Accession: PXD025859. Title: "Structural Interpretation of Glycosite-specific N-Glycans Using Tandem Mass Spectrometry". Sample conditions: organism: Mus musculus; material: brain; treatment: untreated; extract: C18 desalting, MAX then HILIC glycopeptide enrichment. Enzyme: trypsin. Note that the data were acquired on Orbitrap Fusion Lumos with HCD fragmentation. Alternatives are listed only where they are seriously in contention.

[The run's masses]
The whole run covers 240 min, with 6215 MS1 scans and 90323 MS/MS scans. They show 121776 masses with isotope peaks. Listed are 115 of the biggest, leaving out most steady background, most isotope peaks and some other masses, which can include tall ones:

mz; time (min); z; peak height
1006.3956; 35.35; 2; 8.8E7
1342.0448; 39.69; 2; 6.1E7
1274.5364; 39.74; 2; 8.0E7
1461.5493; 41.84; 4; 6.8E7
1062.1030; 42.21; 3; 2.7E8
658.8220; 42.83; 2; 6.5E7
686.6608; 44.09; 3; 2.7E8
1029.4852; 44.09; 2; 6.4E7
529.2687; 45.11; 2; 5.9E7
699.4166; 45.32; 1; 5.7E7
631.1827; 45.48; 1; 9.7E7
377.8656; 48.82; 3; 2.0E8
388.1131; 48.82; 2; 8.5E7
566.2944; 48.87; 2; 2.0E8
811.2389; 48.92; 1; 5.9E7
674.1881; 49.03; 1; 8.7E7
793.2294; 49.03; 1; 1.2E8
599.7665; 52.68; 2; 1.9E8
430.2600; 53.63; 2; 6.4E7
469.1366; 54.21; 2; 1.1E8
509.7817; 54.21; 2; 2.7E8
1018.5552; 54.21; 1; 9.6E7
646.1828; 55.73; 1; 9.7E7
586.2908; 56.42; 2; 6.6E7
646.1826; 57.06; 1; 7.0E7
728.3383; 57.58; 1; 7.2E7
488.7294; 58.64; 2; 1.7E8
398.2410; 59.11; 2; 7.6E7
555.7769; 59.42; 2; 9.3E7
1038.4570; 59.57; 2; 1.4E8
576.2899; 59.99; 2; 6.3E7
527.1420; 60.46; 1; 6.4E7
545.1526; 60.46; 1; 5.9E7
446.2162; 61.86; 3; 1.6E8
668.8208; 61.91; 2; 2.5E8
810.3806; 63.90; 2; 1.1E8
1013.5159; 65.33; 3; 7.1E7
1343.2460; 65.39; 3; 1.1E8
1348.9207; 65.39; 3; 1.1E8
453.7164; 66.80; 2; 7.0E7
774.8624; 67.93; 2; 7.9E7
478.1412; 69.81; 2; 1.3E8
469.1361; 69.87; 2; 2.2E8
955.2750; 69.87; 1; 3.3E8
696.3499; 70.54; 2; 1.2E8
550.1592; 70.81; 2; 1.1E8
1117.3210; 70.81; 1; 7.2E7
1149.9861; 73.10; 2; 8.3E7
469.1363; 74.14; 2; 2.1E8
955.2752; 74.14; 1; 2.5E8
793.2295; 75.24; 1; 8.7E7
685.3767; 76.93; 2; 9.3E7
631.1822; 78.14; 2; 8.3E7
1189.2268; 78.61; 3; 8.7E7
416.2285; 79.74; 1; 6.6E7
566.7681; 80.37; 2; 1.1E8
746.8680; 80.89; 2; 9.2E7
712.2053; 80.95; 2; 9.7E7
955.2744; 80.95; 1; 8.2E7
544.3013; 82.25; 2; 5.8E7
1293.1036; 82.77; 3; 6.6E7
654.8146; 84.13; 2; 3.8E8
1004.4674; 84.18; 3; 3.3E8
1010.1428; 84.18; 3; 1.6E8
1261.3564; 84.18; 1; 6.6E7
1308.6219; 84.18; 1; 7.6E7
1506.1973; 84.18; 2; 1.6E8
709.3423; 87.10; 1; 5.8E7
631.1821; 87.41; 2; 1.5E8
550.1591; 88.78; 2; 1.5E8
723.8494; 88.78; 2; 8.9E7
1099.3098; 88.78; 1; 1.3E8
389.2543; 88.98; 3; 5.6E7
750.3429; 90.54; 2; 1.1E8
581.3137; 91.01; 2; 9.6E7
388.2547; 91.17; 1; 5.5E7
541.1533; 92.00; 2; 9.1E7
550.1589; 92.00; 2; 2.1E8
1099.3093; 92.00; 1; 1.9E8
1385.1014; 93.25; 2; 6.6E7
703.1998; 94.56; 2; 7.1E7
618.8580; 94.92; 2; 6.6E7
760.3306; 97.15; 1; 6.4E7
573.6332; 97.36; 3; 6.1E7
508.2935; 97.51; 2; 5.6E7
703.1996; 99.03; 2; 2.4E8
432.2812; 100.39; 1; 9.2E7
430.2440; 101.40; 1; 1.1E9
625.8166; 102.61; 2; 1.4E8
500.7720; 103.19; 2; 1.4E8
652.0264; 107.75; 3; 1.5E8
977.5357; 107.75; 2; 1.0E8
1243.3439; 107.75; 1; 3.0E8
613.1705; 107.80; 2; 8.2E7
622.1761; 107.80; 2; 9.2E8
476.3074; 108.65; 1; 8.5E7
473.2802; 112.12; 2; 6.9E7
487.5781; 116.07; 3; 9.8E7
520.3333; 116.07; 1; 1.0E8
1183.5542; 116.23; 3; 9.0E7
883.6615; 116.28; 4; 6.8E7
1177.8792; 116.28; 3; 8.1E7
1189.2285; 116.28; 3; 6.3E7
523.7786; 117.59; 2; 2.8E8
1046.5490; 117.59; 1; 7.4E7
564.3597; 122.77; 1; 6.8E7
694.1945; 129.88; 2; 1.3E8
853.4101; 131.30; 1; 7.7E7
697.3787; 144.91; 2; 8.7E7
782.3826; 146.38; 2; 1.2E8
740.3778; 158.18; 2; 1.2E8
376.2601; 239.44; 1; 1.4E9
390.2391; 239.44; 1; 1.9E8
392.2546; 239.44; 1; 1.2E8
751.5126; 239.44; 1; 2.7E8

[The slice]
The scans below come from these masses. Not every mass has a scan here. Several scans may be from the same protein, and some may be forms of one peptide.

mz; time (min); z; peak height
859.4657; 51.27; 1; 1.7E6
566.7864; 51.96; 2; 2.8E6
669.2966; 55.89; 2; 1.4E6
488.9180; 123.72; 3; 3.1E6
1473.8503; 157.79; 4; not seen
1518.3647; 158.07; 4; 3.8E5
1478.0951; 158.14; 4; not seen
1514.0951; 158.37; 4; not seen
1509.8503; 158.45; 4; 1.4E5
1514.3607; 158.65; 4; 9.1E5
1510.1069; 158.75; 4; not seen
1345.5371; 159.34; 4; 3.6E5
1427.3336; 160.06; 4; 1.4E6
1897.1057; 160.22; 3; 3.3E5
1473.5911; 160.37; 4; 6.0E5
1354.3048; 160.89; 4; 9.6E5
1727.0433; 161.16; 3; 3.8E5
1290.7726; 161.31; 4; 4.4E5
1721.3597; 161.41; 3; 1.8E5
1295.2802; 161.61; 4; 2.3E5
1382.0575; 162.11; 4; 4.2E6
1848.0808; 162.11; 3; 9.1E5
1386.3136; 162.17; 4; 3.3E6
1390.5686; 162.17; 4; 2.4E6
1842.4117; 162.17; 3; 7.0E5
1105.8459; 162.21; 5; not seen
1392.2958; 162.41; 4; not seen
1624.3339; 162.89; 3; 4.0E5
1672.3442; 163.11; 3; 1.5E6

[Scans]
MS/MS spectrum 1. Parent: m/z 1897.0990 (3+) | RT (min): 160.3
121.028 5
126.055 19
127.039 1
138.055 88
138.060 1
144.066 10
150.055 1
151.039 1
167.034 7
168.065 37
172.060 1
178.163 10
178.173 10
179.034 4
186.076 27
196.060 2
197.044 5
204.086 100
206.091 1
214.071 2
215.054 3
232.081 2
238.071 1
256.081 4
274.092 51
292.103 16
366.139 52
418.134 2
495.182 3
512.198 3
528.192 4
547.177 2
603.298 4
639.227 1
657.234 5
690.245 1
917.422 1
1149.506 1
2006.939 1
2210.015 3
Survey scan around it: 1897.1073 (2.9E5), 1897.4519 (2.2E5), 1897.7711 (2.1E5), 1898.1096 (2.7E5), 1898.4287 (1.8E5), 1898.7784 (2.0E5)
Candidates, best first: unassigned

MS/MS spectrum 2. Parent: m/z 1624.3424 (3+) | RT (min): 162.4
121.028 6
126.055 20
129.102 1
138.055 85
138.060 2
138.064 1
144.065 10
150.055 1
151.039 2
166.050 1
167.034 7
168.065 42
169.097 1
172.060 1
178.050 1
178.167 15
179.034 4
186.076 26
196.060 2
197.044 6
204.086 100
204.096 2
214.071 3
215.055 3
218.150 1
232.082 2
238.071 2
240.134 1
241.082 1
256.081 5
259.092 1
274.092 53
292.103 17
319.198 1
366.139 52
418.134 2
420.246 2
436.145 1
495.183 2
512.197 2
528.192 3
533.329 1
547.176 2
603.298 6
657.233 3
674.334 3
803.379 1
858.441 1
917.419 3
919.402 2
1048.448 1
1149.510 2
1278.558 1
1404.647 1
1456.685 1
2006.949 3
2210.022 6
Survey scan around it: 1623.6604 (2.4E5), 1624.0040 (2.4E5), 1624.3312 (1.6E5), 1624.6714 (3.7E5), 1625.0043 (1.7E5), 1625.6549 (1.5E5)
Candidates, best first:
1) AVISMLNETMNEAPEETK plus an N-glycan near 2864 Da; its composition is open [fairly high, 90%]
From: Excitatory amino acid transporter 2 (Slc1a2, P43006)
Assigned peaks:
121.028 6 ?
126.055 20 ?
129.102 1 y1-H2O
138.055 85 ox HexNAc fragment
138.060 2 ?
138.064 1 ?
144.065 10 ox HexNAc fragment
150.055 1 ?
151.039 2 ?
166.050 1 ?
167.034 7 ?
168.065 42 ox HexNAc-2H2O
169.097 1 internal AP
172.060 1 ?
178.050 1 ?
178.167 15 ?
179.034 4 ?
186.076 26 ox HexNAc-H2O
196.060 2 ?
197.044 6 ?
204.086 100 ox HexNAc
204.096 2 ?
214.071 3 ?
215.055 3 ?
218.150 1 ?
232.082 2 ?
238.071 2 ?
240.134 1 ?
241.082 1 internal EE-H2O
256.081 5 ?
259.092 1 internal EE
274.092 53 ?
292.103 17 ?
319.198 1 ?
366.139 52 ox HexHexNAc
418.134 2 ?
420.246 2 ?
436.145 1 ?
495.183 2 ?
512.197 2 ox HexHexNAcFuc
528.192 3 ox Hex2HexNAc
533.329 1 ?
547.176 2 ?
603.298 6 y5
657.233 3 ?
674.334 3 y6
803.379 1 y7
858.441 1 b8
917.419 3 y8
919.402 2 ?
1048.448 1 y9
1149.510 2 y10
1278.558 1 y11
1404.647 1 b13
1456.685 1 ?
2006.949 3 Y0
2210.022 6 Y1

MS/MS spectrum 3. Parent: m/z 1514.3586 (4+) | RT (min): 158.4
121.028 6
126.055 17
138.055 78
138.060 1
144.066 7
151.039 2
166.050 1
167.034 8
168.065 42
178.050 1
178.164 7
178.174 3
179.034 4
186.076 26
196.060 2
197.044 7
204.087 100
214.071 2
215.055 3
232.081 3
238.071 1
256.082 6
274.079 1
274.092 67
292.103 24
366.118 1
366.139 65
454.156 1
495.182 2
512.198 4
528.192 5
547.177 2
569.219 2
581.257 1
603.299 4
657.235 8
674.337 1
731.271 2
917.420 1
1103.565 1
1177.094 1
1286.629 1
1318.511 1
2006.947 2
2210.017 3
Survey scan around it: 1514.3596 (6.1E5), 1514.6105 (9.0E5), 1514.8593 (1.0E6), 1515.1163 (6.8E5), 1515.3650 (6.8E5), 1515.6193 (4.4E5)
Candidates, best first: none found

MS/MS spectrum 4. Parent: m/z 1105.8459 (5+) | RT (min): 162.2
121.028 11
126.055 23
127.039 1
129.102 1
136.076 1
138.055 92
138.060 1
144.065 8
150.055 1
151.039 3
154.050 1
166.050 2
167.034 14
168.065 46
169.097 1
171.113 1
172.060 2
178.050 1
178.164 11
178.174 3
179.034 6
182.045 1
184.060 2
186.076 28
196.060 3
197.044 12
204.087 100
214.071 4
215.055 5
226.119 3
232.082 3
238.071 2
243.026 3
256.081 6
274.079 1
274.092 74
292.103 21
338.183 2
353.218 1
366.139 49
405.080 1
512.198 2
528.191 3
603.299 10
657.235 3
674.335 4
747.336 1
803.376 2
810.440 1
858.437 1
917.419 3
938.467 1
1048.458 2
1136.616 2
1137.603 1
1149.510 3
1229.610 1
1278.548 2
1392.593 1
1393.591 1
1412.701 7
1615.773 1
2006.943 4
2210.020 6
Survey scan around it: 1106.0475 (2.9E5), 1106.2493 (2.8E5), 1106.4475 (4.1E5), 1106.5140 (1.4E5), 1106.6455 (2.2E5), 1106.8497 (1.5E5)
Candidates, best first:
1) AVISMLNETMNEAPEETK with an N-glycan of about 3518 Da, composition not settled [fairly high, 90%]
From: Excitatory amino acid transporter 2 (Slc1a2, P43006)
Assigned peaks:
121.028 11 ?
126.055 23 ?
127.039 1 ?
129.102 1 y1-H2O
136.076 1 ?
138.055 92 ox HexNAc fragment
138.060 1 ?
144.065 8 ox HexNAc fragment
150.055 1 ?
151.039 3 ?
154.050 1 ?
166.050 2 ?
167.034 14 ?
168.065 46 ox HexNAc-2H2O
169.097 1 internal AP
171.113 1 b2
172.060 2 ?
178.050 1 ?
178.164 11 ?
178.174 3 ?
179.034 6 ?
182.045 1 ?
184.060 2 ?
186.076 28 ox HexNAc-H2O
196.060 3 ?
197.044 12 ?
204.087 100 ox HexNAc
214.071 4 ?
215.055 5 ?
226.119 3 ?
232.082 3 ?
238.071 2 ?
243.026 3 ?
256.081 6 ?
274.079 1 ?
274.092 74 ox NeuAc-H2O
292.103 21 ox NeuAc
338.183 2 ?
353.218 1 b4-H2O
366.139 49 ox HexHexNAc
405.080 1 ?
512.198 2 ox HexHexNAcFuc
528.191 3 ox Hex2HexNAc
603.299 10 y5
657.235 3 ox HexHexNAcNeuAc
674.335 4 y6
747.336 1 ?
803.376 2 y7
810.440 1 ?
858.437 1 b8
917.419 3 y8
938.467 1 ?
1048.458 2 y9
1136.616 2 ?
1137.603 1 ?
1149.510 3 y10
1229.610 1 ?
1278.548 2 y11
1392.593 1 y12
1393.591 1 y12 isotope
1412.701 7 ?
1615.773 1 ?
2006.943 4 Y0
2210.020 6 Y1

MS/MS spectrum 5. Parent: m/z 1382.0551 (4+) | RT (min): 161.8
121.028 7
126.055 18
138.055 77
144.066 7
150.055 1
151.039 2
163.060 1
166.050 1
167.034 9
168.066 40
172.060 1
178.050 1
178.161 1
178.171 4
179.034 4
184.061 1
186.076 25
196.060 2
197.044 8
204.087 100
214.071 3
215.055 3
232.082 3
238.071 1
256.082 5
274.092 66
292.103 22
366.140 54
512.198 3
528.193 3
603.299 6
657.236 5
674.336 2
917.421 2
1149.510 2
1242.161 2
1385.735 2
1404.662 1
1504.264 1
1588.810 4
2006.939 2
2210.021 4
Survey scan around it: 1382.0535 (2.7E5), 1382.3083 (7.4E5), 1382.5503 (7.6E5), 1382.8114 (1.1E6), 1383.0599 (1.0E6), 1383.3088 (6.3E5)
Candidates, best first:
1) AVISMLNETMNEAPEETK with an N-glycan of about 3518 Da, composition not settled [fairly high, 90%]
From: Excitatory amino acid transporter 2 (Slc1a2, P43006)
Assigned peaks:
121.028 7 ?
126.055 18 ?
138.055 77 ox HexNAc fragment
144.066 7 ox HexNAc fragment
150.055 1 ?
151.039 2 ?
163.060 1 ?
166.050 1 ?
167.034 9 ?
168.066 40 ox HexNAc-2H2O
172.060 1 ?
178.050 1 ?
178.161 1 ?
178.171 4 ?
179.034 4 ?
184.061 1 ?
186.076 25 ox HexNAc-H2O
196.060 2 ?
197.044 8 ?
204.087 100 ox HexNAc
214.071 3 ?
215.055 3 ?
232.082 3 ?
238.071 1 ?
256.082 5 ?
274.092 66 ox NeuAc-H2O
292.103 22 ox NeuAc
366.140 54 ox HexHexNAc
512.198 3 ox HexHexNAcFuc
528.193 3 ox Hex2HexNAc
603.299 6 y5
657.236 5 ox HexHexNAcNeuAc
674.336 2 y6
917.421 2 y8
1149.510 2 y10
1242.161 2 ?
1385.735 2 ?
1404.662 1 b13
1504.264 1 ?
1588.810 4 ?
2006.939 2 Y0
2210.021 4 Y1

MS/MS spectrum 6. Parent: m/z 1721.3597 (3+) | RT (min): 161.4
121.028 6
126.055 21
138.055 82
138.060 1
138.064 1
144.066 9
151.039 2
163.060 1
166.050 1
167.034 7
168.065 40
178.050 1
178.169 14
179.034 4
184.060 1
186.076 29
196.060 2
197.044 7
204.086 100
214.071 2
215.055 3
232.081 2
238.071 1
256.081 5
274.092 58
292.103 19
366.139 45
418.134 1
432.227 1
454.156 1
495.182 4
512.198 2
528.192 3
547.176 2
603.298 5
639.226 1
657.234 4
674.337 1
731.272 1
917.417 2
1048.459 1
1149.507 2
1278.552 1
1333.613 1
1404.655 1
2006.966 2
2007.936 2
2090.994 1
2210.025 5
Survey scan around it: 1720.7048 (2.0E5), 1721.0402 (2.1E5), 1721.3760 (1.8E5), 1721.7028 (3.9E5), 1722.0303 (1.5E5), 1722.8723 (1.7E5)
Candidates, best first: no peptide assigned

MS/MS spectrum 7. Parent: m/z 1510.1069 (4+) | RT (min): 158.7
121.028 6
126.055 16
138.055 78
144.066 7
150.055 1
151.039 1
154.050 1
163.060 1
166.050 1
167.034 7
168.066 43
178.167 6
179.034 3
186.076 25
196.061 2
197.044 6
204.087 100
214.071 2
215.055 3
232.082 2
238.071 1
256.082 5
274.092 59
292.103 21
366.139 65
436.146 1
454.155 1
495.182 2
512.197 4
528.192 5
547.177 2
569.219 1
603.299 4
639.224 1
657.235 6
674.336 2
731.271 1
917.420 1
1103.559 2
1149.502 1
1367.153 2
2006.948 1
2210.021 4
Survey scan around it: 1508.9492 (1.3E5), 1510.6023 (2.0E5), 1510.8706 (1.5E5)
Candidates, best first:
1) AVISMLNETMNEAPEETK plus an N-glycan near 4029 Da; its composition is open, taking the precursor as the M+1 isotope peak [fairly high, 90%]
From: Excitatory amino acid transporter 2 (Slc1a2, P43006)
Assigned peaks:
121.028 6 ?
126.055 16 ?
138.055 78 ox HexNAc fragment
144.066 7 ox HexNAc fragment
150.055 1 ?
151.039 1 ?
154.050 1 ?
163.060 1 ?
166.050 1 ?
167.034 7 ?
168.066 43 ox HexNAc-2H2O
178.167 6 ?
179.034 3 ?
186.076 25 ox HexNAc-H2O
196.061 2 ?
197.044 6 ?
204.087 100 ox HexNAc
214.071 2 ?
215.055 3 ?
232.082 2 ?
238.071 1 ?
256.082 5 ?
274.092 59 ox NeuAc-H2O
292.103 21 ox NeuAc
366.139 65 ox HexHexNAc
436.146 1 ?
454.155 1 ?
495.182 2 ?
512.197 4 ox HexHexNAcFuc
528.192 5 ox Hex2HexNAc
547.177 2 ?
569.219 1 ?
603.299 4 y5
639.224 1 ?
657.235 6 ox HexHexNAcNeuAc
674.336 2 y6
731.271 1 ?
917.420 1 y8
1103.559 2 ?
1149.502 1 y10
1367.153 2 ?
2006.948 1 Y0
2210.021 4 Y1

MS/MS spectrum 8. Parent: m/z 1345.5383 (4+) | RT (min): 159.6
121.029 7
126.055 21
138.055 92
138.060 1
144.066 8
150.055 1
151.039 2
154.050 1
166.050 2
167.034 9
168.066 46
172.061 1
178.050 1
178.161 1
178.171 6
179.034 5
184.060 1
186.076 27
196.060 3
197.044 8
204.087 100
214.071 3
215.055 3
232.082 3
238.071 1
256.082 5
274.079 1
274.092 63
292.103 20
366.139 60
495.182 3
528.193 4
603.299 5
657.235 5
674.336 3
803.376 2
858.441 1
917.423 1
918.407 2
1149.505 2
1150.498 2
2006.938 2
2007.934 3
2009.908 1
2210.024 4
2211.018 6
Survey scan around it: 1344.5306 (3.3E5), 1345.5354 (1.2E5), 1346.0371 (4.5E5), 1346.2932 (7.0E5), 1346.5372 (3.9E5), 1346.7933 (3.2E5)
Candidates, best first:
1) AVISMLNETMNEAPEETK plus an N-glycan near 3372 Da; its composition is open [fairly high, 90%]
From: Excitatory amino acid transporter 2 (Slc1a2, P43006)
Assigned peaks:
121.029 7 ?
126.055 21 ?
138.055 92 ox HexNAc fragment
138.060 1 ?
144.066 8 ox HexNAc fragment
150.055 1 ?
151.039 2 ?
154.050 1 ?
166.050 2 ?
167.034 9 ?
168.066 46 ox HexNAc-2H2O
172.061 1 ?
178.050 1 ?
178.161 1 ?
178.171 6 ?
179.034 5 ?
184.060 1 ?
186.076 27 ox HexNAc-H2O
196.060 3 ?
197.044 8 ?
204.087 100 ox HexNAc
214.071 3 ?
215.055 3 ?
232.082 3 ?
238.071 1 ?
256.082 5 ?
274.079 1 ?
274.092 63 ox NeuAc-H2O
292.103 20 ox NeuAc
366.139 60 ox HexHexNAc
495.182 3 ?
528.193 4 ox Hex2HexNAc
603.299 5 y5
657.235 5 ox HexHexNAcNeuAc
674.336 3 y6
803.376 2 y7
858.441 1 b8
917.423 1 y8
918.407 2 ?
1149.505 2 y10
1150.498 2 y10 isotope
2006.938 2 Y0
2007.934 3 Y0 isotope
2009.908 1 ?
2210.024 4 Y1
2211.018 6 Y1 isotope

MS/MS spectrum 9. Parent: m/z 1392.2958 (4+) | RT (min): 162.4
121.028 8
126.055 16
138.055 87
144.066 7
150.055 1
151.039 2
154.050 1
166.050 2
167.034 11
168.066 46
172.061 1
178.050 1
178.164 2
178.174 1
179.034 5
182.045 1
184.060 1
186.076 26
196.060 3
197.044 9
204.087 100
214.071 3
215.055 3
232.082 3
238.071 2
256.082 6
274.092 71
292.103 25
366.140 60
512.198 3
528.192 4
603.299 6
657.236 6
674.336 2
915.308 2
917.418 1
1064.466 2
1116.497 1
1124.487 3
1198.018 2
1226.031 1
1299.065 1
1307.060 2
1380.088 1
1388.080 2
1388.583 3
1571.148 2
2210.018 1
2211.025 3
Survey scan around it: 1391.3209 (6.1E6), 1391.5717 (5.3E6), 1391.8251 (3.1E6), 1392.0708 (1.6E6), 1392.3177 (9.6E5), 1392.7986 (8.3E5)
Candidates, best first: unidentified

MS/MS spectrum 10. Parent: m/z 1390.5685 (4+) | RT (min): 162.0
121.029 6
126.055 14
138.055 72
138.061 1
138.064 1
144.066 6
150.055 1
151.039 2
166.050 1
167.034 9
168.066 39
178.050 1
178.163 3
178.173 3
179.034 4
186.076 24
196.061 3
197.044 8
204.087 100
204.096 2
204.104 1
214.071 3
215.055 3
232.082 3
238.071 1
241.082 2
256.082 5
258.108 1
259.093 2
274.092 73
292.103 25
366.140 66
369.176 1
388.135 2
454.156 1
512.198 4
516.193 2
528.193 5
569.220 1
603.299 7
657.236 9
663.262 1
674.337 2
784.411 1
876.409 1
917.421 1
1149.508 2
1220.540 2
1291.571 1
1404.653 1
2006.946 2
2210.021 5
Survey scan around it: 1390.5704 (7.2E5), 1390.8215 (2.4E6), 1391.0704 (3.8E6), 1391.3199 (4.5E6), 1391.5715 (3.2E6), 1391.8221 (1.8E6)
Candidates, best first:
1) AVISMLNETMNEAPEETK with an N-glycan of about 3551 Da, composition not settled, taking the precursor as the M+1 isotope peak [fairly high, 90%]
From: Excitatory amino acid transporter 2 (Slc1a2, P43006)
Assigned peaks:
121.029 6 ?
126.055 14 ?
138.055 72 ox HexNAc fragment
138.061 1 ?
138.064 1 ?
144.066 6 ox HexNAc fragment
150.055 1 ?
151.039 2 ?
166.050 1 ?
167.034 9 ?
168.066 39 ox HexNAc-2H2O
178.050 1 ?
178.163 3 ?
178.173 3 ?
179.034 4 ?
186.076 24 ox HexNAc-H2O
196.061 3 ?
197.044 8 ?
204.087 100 ox HexNAc
204.096 2 ?
204.104 1 ?
214.071 3 ?
215.055 3 ?
232.082 3 ?
238.071 1 ?
241.082 2 internal EE-H2O
256.082 5 ?
258.108 1 ?
259.093 2 internal EE
274.092 73 ox NeuAc-H2O
292.103 25 ox NeuAc
366.140 66 ox HexHexNAc
369.176 1 ?
388.135 2 ?
454.156 1 ?
512.198 4 ox HexHexNAcFuc
516.193 2 ?
528.193 5 ox Hex2HexNAc
569.220 1 ?
603.299 7 y5
657.236 9 ox HexHexNAcNeuAc
663.262 1 ?
674.337 2 y6
784.411 1 ?
876.409 1 ?
917.421 1 y8
1149.508 2 y10
1220.540 2 ?
1291.571 1 ?
1404.653 1 b13
2006.946 2 Y0
2210.021 5 Y1

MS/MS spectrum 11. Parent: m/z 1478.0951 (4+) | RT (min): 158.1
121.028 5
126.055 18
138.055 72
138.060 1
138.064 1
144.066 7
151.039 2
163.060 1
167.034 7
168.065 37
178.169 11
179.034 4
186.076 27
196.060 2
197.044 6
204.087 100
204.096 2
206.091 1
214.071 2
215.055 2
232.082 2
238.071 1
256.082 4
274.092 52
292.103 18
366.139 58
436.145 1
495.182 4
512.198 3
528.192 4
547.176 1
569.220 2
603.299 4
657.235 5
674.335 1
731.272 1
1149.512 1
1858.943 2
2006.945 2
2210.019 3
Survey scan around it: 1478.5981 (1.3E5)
Candidates, best first: no peptide assigned

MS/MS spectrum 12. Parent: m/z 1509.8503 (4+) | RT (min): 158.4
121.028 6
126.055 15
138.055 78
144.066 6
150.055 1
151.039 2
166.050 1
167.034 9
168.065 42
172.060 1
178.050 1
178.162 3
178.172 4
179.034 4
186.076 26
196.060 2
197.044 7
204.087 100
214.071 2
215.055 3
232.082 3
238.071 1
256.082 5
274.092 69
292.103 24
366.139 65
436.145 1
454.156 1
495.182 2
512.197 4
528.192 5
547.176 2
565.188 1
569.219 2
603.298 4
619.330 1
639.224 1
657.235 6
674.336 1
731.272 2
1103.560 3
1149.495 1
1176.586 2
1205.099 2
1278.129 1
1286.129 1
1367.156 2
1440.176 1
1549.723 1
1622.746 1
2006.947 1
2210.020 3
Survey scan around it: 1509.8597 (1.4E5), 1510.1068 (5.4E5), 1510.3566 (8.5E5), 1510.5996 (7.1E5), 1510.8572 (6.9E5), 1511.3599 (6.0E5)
Candidates, best first: no confident match

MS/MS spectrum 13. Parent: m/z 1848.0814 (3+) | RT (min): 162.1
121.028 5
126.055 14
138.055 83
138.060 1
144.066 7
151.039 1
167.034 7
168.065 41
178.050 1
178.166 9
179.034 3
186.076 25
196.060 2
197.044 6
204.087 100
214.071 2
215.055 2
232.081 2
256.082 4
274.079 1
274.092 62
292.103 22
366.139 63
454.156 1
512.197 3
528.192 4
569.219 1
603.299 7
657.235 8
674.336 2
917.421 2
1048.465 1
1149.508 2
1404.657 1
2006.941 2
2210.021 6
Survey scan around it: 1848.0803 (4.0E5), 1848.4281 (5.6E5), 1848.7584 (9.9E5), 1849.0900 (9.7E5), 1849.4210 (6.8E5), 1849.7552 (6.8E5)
Candidates, best first:
1) AVISMLNETMNEAPEETK carrying about 3535 Da of N-glycan of unsettled composition [fairly high, 90%]
From: Excitatory amino acid transporter 2 (Slc1a2, P43006)
Assigned peaks:
121.028 5 ?
126.055 14 ?
138.055 83 ox HexNAc fragment
138.060 1 ?
144.066 7 ox HexNAc fragment
151.039 1 ?
167.034 7 ?
168.065 41 ox HexNAc-2H2O
178.050 1 ?
178.166 9 ?
179.034 3 ?
186.076 25 ox HexNAc-H2O
196.060 2 ?
197.044 6 ?
204.087 100 ox HexNAc
214.071 2 ?
215.055 2 ?
232.081 2 ?
256.082 4 ?
274.079 1 ?
274.092 62 ox NeuAc-H2O
292.103 22 ox NeuAc
366.139 63 ox HexHexNAc
454.156 1 ?
512.197 3 ox HexHexNAcFuc
528.192 4 ox Hex2HexNAc
569.219 1 ?
603.299 7 y5
657.235 8 ox HexHexNAcNeuAc
674.336 2 y6
917.421 2 y8
1048.465 1 y9
1149.508 2 y10
1404.657 1 b13
2006.941 2 Y0
2210.021 6 Y1

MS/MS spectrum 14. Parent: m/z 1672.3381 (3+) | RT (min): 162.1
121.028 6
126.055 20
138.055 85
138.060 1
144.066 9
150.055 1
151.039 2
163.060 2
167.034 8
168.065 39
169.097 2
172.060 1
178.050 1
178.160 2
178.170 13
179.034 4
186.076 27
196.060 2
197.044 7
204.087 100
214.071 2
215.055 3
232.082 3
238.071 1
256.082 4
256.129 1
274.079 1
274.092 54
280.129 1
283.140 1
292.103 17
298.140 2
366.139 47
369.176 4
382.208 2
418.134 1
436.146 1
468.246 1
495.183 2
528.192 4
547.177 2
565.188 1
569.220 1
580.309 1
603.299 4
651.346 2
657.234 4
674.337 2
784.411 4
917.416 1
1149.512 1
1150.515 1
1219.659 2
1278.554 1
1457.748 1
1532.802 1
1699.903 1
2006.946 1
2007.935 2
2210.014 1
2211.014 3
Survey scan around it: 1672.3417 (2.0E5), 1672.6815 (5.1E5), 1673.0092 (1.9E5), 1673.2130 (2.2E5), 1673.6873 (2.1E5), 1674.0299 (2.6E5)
Candidates, best first:
1) AVISMLNETMNEAPEETK with an N-glycan of about 3008 Da, composition not settled [fairly high, 90%]
From: Excitatory amino acid transporter 2 (Slc1a2, P43006)
Assigned peaks:
121.028 6 ?
126.055 20 ?
138.055 85 ox HexNAc fragment
138.060 1 ?
144.066 9 ox HexNAc fragment
150.055 1 ?
151.039 2 ?
163.060 2 ?
167.034 8 ?
168.065 39 ox HexNAc-2H2O
169.097 2 internal AP
172.060 1 ?
178.050 1 ?
178.160 2 ?
178.170 13 ?
179.034 4 ?
186.076 27 ox HexNAc-H2O
196.060 2 ?
197.044 7 ?
204.087 100 ox HexNAc
214.071 2 ?
215.055 3 ?
232.082 3 ?
238.071 1 ?
256.082 4 ?
256.129 1 ?
274.079 1 ?
274.092 54 ox NeuAc-H2O
280.129 1 internal EAP-H2O
283.140 1 ?
292.103 17 ox NeuAc
298.140 2 internal EAP
366.139 47 ox HexHexNAc
369.176 4 ?
382.208 2 ?
418.134 1 ?
436.146 1 ?
468.246 1 ?
495.183 2 ?
528.192 4 ox Hex2HexNAc
547.177 2 ?
565.188 1 ?
569.220 1 ?
580.309 1 ?
603.299 4 y5
651.346 2 ?
657.234 4 ox HexHexNAcNeuAc
674.337 2 y6
784.411 4 ?
917.416 1 y8
1149.512 1 y10
1150.515 1 y10 isotope
1219.659 2 ?
1278.554 1 y11
1457.748 1 ?
1532.802 1 ?
1699.903 1 ?
2006.946 1 Y0
2007.935 2 Y0 isotope
2210.014 1 Y1
2211.014 3 ?

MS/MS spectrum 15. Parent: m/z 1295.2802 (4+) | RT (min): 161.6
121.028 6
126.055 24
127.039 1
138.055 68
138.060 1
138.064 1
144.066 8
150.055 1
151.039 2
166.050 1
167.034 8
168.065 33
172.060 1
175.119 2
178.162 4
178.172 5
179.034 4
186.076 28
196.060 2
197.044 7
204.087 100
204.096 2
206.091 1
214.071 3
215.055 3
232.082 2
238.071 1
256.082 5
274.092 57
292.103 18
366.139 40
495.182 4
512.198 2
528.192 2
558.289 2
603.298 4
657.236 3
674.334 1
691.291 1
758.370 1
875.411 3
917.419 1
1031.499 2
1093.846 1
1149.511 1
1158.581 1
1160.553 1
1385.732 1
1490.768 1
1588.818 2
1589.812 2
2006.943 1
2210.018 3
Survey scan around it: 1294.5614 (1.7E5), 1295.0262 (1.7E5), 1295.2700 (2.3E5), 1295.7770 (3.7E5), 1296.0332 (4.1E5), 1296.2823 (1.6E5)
Candidates, best first:
1) AVISMLNETMNEAPEETK, glycosylated (about 3171 Da of glycan, composition uncertain) [fairly high, 90%]
From: Excitatory amino acid transporter 2 (Slc1a2, P43006)
Assigned peaks:
121.028 6 ?
126.055 24 ?
127.039 1 ?
138.055 68 ox HexNAc fragment
138.060 1 ?
138.064 1 ?
144.066 8 ox HexNAc fragment
150.055 1 ?
151.039 2 ?
166.050 1 ?
167.034 8 ?
168.065 33 ox HexNAc-2H2O
172.060 1 ?
175.119 2 ?
178.162 4 ?
178.172 5 ?
179.034 4 ?
186.076 28 ox HexNAc-H2O
196.060 2 ?
197.044 7 ?
204.087 100 ox HexNAc
204.096 2 ?
206.091 1 ?
214.071 3 ?
215.055 3 ?
232.082 2 ?
238.071 1 ?
256.082 5 ?
274.092 57 ox NeuAc-H2O
292.103 18 ox NeuAc
366.139 40 ox HexHexNAc
495.182 4 ?
512.198 2 ?
528.192 2 ox Hex2HexNAc
558.289 2 ?
603.298 4 y5
657.236 3 ox HexHexNAcNeuAc
674.334 1 y6
691.291 1 ?
758.370 1 ?
875.411 3 ?
917.419 1 y8
1031.499 2 ?
1093.846 1 ?
1149.511 1 y10
1158.581 1 ?
1160.553 1 ?
1385.732 1 ?
1490.768 1 ?
1588.818 2 ?
1589.812 2 ?
2006.943 1 Y0
2210.018 3 Y1

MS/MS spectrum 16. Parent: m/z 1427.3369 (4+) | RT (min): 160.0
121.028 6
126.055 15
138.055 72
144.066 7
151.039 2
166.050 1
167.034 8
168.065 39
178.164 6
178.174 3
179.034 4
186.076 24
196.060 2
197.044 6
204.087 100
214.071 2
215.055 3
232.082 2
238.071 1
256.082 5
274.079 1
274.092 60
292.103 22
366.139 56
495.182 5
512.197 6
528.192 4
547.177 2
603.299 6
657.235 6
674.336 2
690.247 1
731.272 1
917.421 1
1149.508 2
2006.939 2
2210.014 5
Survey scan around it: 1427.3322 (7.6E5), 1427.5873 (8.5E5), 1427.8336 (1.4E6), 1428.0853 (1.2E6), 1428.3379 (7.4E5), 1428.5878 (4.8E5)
Candidates, best first:
1) AVISMLNETMNEAPEETK, glycosylated (about 3697 Da of glycan, composition uncertain), taking the precursor as the M+2 isotope peak [fairly high, 90%]
From: Excitatory amino acid transporter 2 (Slc1a2, P43006)
Assigned peaks:
121.028 6 ?
126.055 15 ?
138.055 72 ox HexNAc fragment
144.066 7 ox HexNAc fragment
151.039 2 ?
166.050 1 ?
167.034 8 ?
168.065 39 ox HexNAc-2H2O
178.164 6 ?
178.174 3 ?
179.034 4 ?
186.076 24 ox HexNAc-H2O
196.060 2 ?
197.044 6 ?
204.087 100 ox HexNAc
214.071 2 ?
215.055 3 ?
232.082 2 ?
238.071 1 ?
256.082 5 ?
274.079 1 ?
274.092 60 ox NeuAc-H2O
292.103 22 ox NeuAc
366.139 56 ox HexHexNAc
495.182 5 ?
512.197 6 ox HexHexNAcFuc
528.192 4 ox Hex2HexNAc
547.177 2 ?
603.299 6 y5
657.235 6 ox HexHexNAcNeuAc
674.336 2 y6
690.247 1 ?
731.272 1 ?
917.421 1 y8
1149.508 2 y10
2006.939 2 Y0
2210.014 5 Y1

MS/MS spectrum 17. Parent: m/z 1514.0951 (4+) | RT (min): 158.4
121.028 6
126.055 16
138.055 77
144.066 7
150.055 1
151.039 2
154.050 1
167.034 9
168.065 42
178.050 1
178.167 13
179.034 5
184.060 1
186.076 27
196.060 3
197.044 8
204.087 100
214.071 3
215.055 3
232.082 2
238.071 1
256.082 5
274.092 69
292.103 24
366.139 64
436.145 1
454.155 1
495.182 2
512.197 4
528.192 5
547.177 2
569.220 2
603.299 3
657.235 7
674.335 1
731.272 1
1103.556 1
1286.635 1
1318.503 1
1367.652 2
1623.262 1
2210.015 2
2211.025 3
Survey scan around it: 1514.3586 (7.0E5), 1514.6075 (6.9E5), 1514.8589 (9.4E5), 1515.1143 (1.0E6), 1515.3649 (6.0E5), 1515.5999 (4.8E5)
Candidates, best first: no peptide assigned

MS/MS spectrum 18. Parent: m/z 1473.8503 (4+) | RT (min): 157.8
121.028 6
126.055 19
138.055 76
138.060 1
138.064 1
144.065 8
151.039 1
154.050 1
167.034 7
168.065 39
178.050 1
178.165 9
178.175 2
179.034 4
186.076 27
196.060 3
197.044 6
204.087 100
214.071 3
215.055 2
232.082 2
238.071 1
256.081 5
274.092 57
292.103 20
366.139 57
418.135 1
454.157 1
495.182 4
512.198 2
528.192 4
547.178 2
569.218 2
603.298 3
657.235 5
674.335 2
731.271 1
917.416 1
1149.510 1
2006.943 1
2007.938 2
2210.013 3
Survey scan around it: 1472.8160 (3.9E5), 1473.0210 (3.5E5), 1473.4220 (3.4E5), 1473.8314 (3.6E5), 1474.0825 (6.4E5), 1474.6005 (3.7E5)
Candidates, best first:
1) AVISMLNETMNEAPEETK with an N-glycan of about 3883 Da, composition not settled, taking the precursor as the M+2 isotope peak [fairly high, 90%]
From: Excitatory amino acid transporter 2 (Slc1a2, P43006)
Assigned peaks:
121.028 6 ?
126.055 19 ?
138.055 76 ox HexNAc fragment
138.060 1 ?
138.064 1 ?
144.065 8 ox HexNAc fragment
151.039 1 ?
154.050 1 ?
167.034 7 ?
168.065 39 ox HexNAc-2H2O
178.050 1 ?
178.165 9 ?
178.175 2 ?
179.034 4 ?
186.076 27 ox HexNAc-H2O
196.060 3 ?
197.044 6 ?
204.087 100 ox HexNAc
214.071 3 ?
215.055 2 ?
232.082 2 ?
238.071 1 ?
256.081 5 ?
274.092 57 ox NeuAc-H2O
292.103 20 ox NeuAc
366.139 57 ox HexHexNAc
418.135 1 ?
454.157 1 ?
495.182 4 ?
512.198 2 ox HexHexNAcFuc
528.192 4 ox Hex2HexNAc
547.178 2 ?
569.218 2 ?
603.298 3 y5
657.235 5 ox HexHexNAcNeuAc
674.335 2 y6
731.271 1 ?
917.416 1 y8
1149.510 1 y10
2006.943 1 Y0
2007.938 2 Y0 isotope
2210.013 3 Y1

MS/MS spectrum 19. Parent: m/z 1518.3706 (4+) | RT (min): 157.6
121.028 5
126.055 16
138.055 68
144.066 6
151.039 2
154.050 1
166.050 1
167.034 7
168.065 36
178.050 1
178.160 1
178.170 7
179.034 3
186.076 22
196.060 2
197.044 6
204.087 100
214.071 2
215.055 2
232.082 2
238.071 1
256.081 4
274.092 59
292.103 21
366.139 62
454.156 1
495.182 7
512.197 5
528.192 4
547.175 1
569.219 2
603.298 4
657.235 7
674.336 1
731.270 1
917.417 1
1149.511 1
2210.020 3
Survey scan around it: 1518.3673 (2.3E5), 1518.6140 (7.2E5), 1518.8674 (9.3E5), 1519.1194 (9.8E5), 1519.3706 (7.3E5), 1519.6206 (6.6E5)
Candidates, best first: no confident match

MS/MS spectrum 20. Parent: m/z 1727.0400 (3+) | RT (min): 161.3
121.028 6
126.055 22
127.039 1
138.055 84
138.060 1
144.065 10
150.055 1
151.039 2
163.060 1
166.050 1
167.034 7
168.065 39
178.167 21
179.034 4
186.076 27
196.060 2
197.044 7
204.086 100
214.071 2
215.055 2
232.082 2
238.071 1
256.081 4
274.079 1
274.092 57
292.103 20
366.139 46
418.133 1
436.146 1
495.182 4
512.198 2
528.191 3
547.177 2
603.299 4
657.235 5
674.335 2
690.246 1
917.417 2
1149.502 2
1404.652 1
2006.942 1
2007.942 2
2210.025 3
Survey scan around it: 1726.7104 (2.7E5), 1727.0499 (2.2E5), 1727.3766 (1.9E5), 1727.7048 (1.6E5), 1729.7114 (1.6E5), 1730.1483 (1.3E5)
Candidates, best first:
1) AVISMLNETMNEAPEETK carrying about 3172 Da of N-glycan of unsettled composition [fairly high, 90%]
From: Excitatory amino acid transporter 2 (Slc1a2, P43006)
Assigned peaks:
121.028 6 ?
126.055 22 ?
127.039 1 ?
138.055 84 ox HexNAc fragment
138.060 1 ?
144.065 10 ox HexNAc fragment
150.055 1 ?
151.039 2 ?
163.060 1 ?
166.050 1 ?
167.034 7 ?
168.065 39 ox HexNAc-2H2O
178.167 21 ?
179.034 4 ?
186.076 27 ox HexNAc-H2O
196.060 2 ?
197.044 7 ?
204.086 100 ox HexNAc
214.071 2 ?
215.055 2 ?
232.082 2 ?
238.071 1 ?
256.081 4 ?
274.079 1 ?
274.092 57 ?
292.103 20 ?
366.139 46 ox HexHexNAc
418.133 1 ?
436.146 1 ?
495.182 4 ?
512.198 2 ox HexHexNAcFuc
528.191 3 ox Hex2HexNAc
547.177 2 ?
603.299 4 y5
657.235 5 ?
674.335 2 y6
690.246 1 ?
917.417 2 y8
1149.502 2 y10
1404.652 1 b13
2006.942 1 Y0
2007.942 2 Y0 isotope
2210.025 3 Y1

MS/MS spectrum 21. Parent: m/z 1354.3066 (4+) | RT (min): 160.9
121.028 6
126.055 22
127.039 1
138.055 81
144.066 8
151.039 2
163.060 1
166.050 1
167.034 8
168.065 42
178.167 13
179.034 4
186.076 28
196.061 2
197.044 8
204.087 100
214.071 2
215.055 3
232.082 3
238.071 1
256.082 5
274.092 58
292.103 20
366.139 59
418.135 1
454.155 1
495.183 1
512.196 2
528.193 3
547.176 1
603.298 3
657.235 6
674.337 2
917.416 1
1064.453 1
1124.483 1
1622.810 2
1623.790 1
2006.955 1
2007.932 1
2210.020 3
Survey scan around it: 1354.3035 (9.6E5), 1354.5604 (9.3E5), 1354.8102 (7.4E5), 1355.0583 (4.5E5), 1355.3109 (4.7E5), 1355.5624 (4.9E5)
Candidates, best first: no confident match

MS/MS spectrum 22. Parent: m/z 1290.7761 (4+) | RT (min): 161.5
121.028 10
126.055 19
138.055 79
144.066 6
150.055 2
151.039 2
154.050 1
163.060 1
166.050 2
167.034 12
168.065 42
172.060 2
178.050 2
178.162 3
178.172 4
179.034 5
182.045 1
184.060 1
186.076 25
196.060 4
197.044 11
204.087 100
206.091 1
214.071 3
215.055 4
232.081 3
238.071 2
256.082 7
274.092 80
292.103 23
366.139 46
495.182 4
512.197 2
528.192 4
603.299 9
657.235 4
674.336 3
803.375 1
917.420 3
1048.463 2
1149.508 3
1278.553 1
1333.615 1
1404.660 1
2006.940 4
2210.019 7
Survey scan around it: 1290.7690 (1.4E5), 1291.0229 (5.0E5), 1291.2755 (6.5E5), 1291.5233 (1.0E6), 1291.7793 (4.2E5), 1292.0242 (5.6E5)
Candidates, best first:
1) AVISMLNETMNEAPEETK carrying about 3153 Da of N-glycan of unsettled composition [fairly high, 90%]
From: Excitatory amino acid transporter 2 (Slc1a2, P43006)
Assigned peaks:
121.028 10 ?
126.055 19 ?
138.055 79 ox HexNAc fragment
144.066 6 ox HexNAc fragment
150.055 2 ?
151.039 2 ?
154.050 1 ?
163.060 1 ?
166.050 2 ?
167.034 12 ?
168.065 42 ox HexNAc-2H2O
172.060 2 ?
178.050 2 ?
178.162 3 ?
178.172 4 ?
179.034 5 ?
182.045 1 ?
184.060 1 ?
186.076 25 ox HexNAc-H2O
196.060 4 ?
197.044 11 ?
204.087 100 ox HexNAc
206.091 1 ?
214.071 3 ?
215.055 4 ?
232.081 3 ?
238.071 2 ?
256.082 7 ?
274.092 80 ox NeuAc-H2O
292.103 23 ox NeuAc
366.139 46 ox HexHexNAc
495.182 4 ?
512.197 2 ox HexHexNAcFuc
528.192 4 ox Hex2HexNAc
603.299 9 y5
657.235 4 ox HexHexNAcNeuAc
674.336 3 y6
803.375 1 y7
917.420 3 y8
1048.463 2 y9
1149.508 3 y10
1278.553 1 y11
1333.615 1 b12
1404.660 1 b13
2006.940 4 Y0
2210.019 7 Y1

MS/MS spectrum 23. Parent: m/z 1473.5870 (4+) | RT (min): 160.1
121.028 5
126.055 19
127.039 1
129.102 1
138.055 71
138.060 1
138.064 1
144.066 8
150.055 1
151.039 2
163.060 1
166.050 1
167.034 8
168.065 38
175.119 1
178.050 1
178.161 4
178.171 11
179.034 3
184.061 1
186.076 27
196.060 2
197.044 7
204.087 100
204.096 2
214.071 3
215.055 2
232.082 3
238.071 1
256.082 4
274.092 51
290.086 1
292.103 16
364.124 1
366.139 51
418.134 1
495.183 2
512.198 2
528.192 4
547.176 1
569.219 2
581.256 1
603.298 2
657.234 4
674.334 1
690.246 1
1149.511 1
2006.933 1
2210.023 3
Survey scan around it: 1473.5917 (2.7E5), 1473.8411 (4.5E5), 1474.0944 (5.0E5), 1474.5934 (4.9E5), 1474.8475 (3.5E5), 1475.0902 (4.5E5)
Candidates, best first: no confident match

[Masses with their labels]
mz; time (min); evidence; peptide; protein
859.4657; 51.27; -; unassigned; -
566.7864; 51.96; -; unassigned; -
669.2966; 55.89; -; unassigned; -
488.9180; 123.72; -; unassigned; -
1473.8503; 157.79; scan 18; AVISMLNETMNEAPEETK with an N-glycan of about 3883 Da, composition not settled, taking the precursor as the M+2 isotope peak; Slc1a2
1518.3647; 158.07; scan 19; unassigned; -
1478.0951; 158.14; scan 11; unassigned; -
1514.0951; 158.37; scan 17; unassigned; -
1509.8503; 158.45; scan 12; unassigned; -
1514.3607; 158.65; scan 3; unassigned; -
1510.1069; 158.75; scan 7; AVISMLNETMNEAPEETK with an N-glycan of about 4029 Da, composition not settled, taking the precursor as the M+1 isotope peak; Slc1a2
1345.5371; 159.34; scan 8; AVISMLNETMNEAPEETK with an N-glycan of about 3372 Da, composition not settled; Slc1a2
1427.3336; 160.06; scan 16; AVISMLNETMNEAPEETK, glycosylated (about 3697 Da of glycan, composition uncertain), taking the precursor as the M+2 isotope peak; Slc1a2
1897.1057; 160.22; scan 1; unassigned; -
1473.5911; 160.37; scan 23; unassigned; -
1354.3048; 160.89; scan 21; unassigned; -
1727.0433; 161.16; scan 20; AVISMLNETMNEAPEETK with an N-glycan of about 3172 Da, composition not settled; Slc1a2
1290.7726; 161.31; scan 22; AVISMLNETMNEAPEETK with an N-glycan of about 3153 Da, composition not settled; Slc1a2
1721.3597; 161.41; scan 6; unassigned; -
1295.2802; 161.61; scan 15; AVISMLNETMNEAPEETK plus an N-glycan near 3171 Da; its composition is open; Slc1a2
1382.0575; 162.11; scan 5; AVISMLNETMNEAPEETK plus an N-glycan near 3518 Da; its composition is open; Slc1a2
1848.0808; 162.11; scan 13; AVISMLNETMNEAPEETK, glycosylated (about 3535 Da of glycan, composition uncertain); Slc1a2
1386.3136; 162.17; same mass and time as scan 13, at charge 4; AVISMLNETMNEAPEETK, glycosylated (about 3535 Da of glycan, composition uncertain); Slc1a2
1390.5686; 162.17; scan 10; AVISMLNETMNEAPEETK with an N-glycan of about 3551 Da, composition not settled, taking the precursor as the M+1 isotope peak; Slc1a2
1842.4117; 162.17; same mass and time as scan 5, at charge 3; AVISMLNETMNEAPEETK, glycosylated (about 3518 Da of glycan, composition uncertain); Slc1a2
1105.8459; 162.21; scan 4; AVISMLNETMNEAPEETK carrying about 3518 Da of N-glycan of unsettled composition; Slc1a2
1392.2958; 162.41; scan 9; unassigned; -
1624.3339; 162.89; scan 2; AVISMLNETMNEAPEETK carrying about 2864 Da of N-glycan of unsettled composition; Slc1a2
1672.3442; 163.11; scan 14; AVISMLNETMNEAPEETK carrying about 3008 Da of N-glycan of unsettled composition; Slc1a2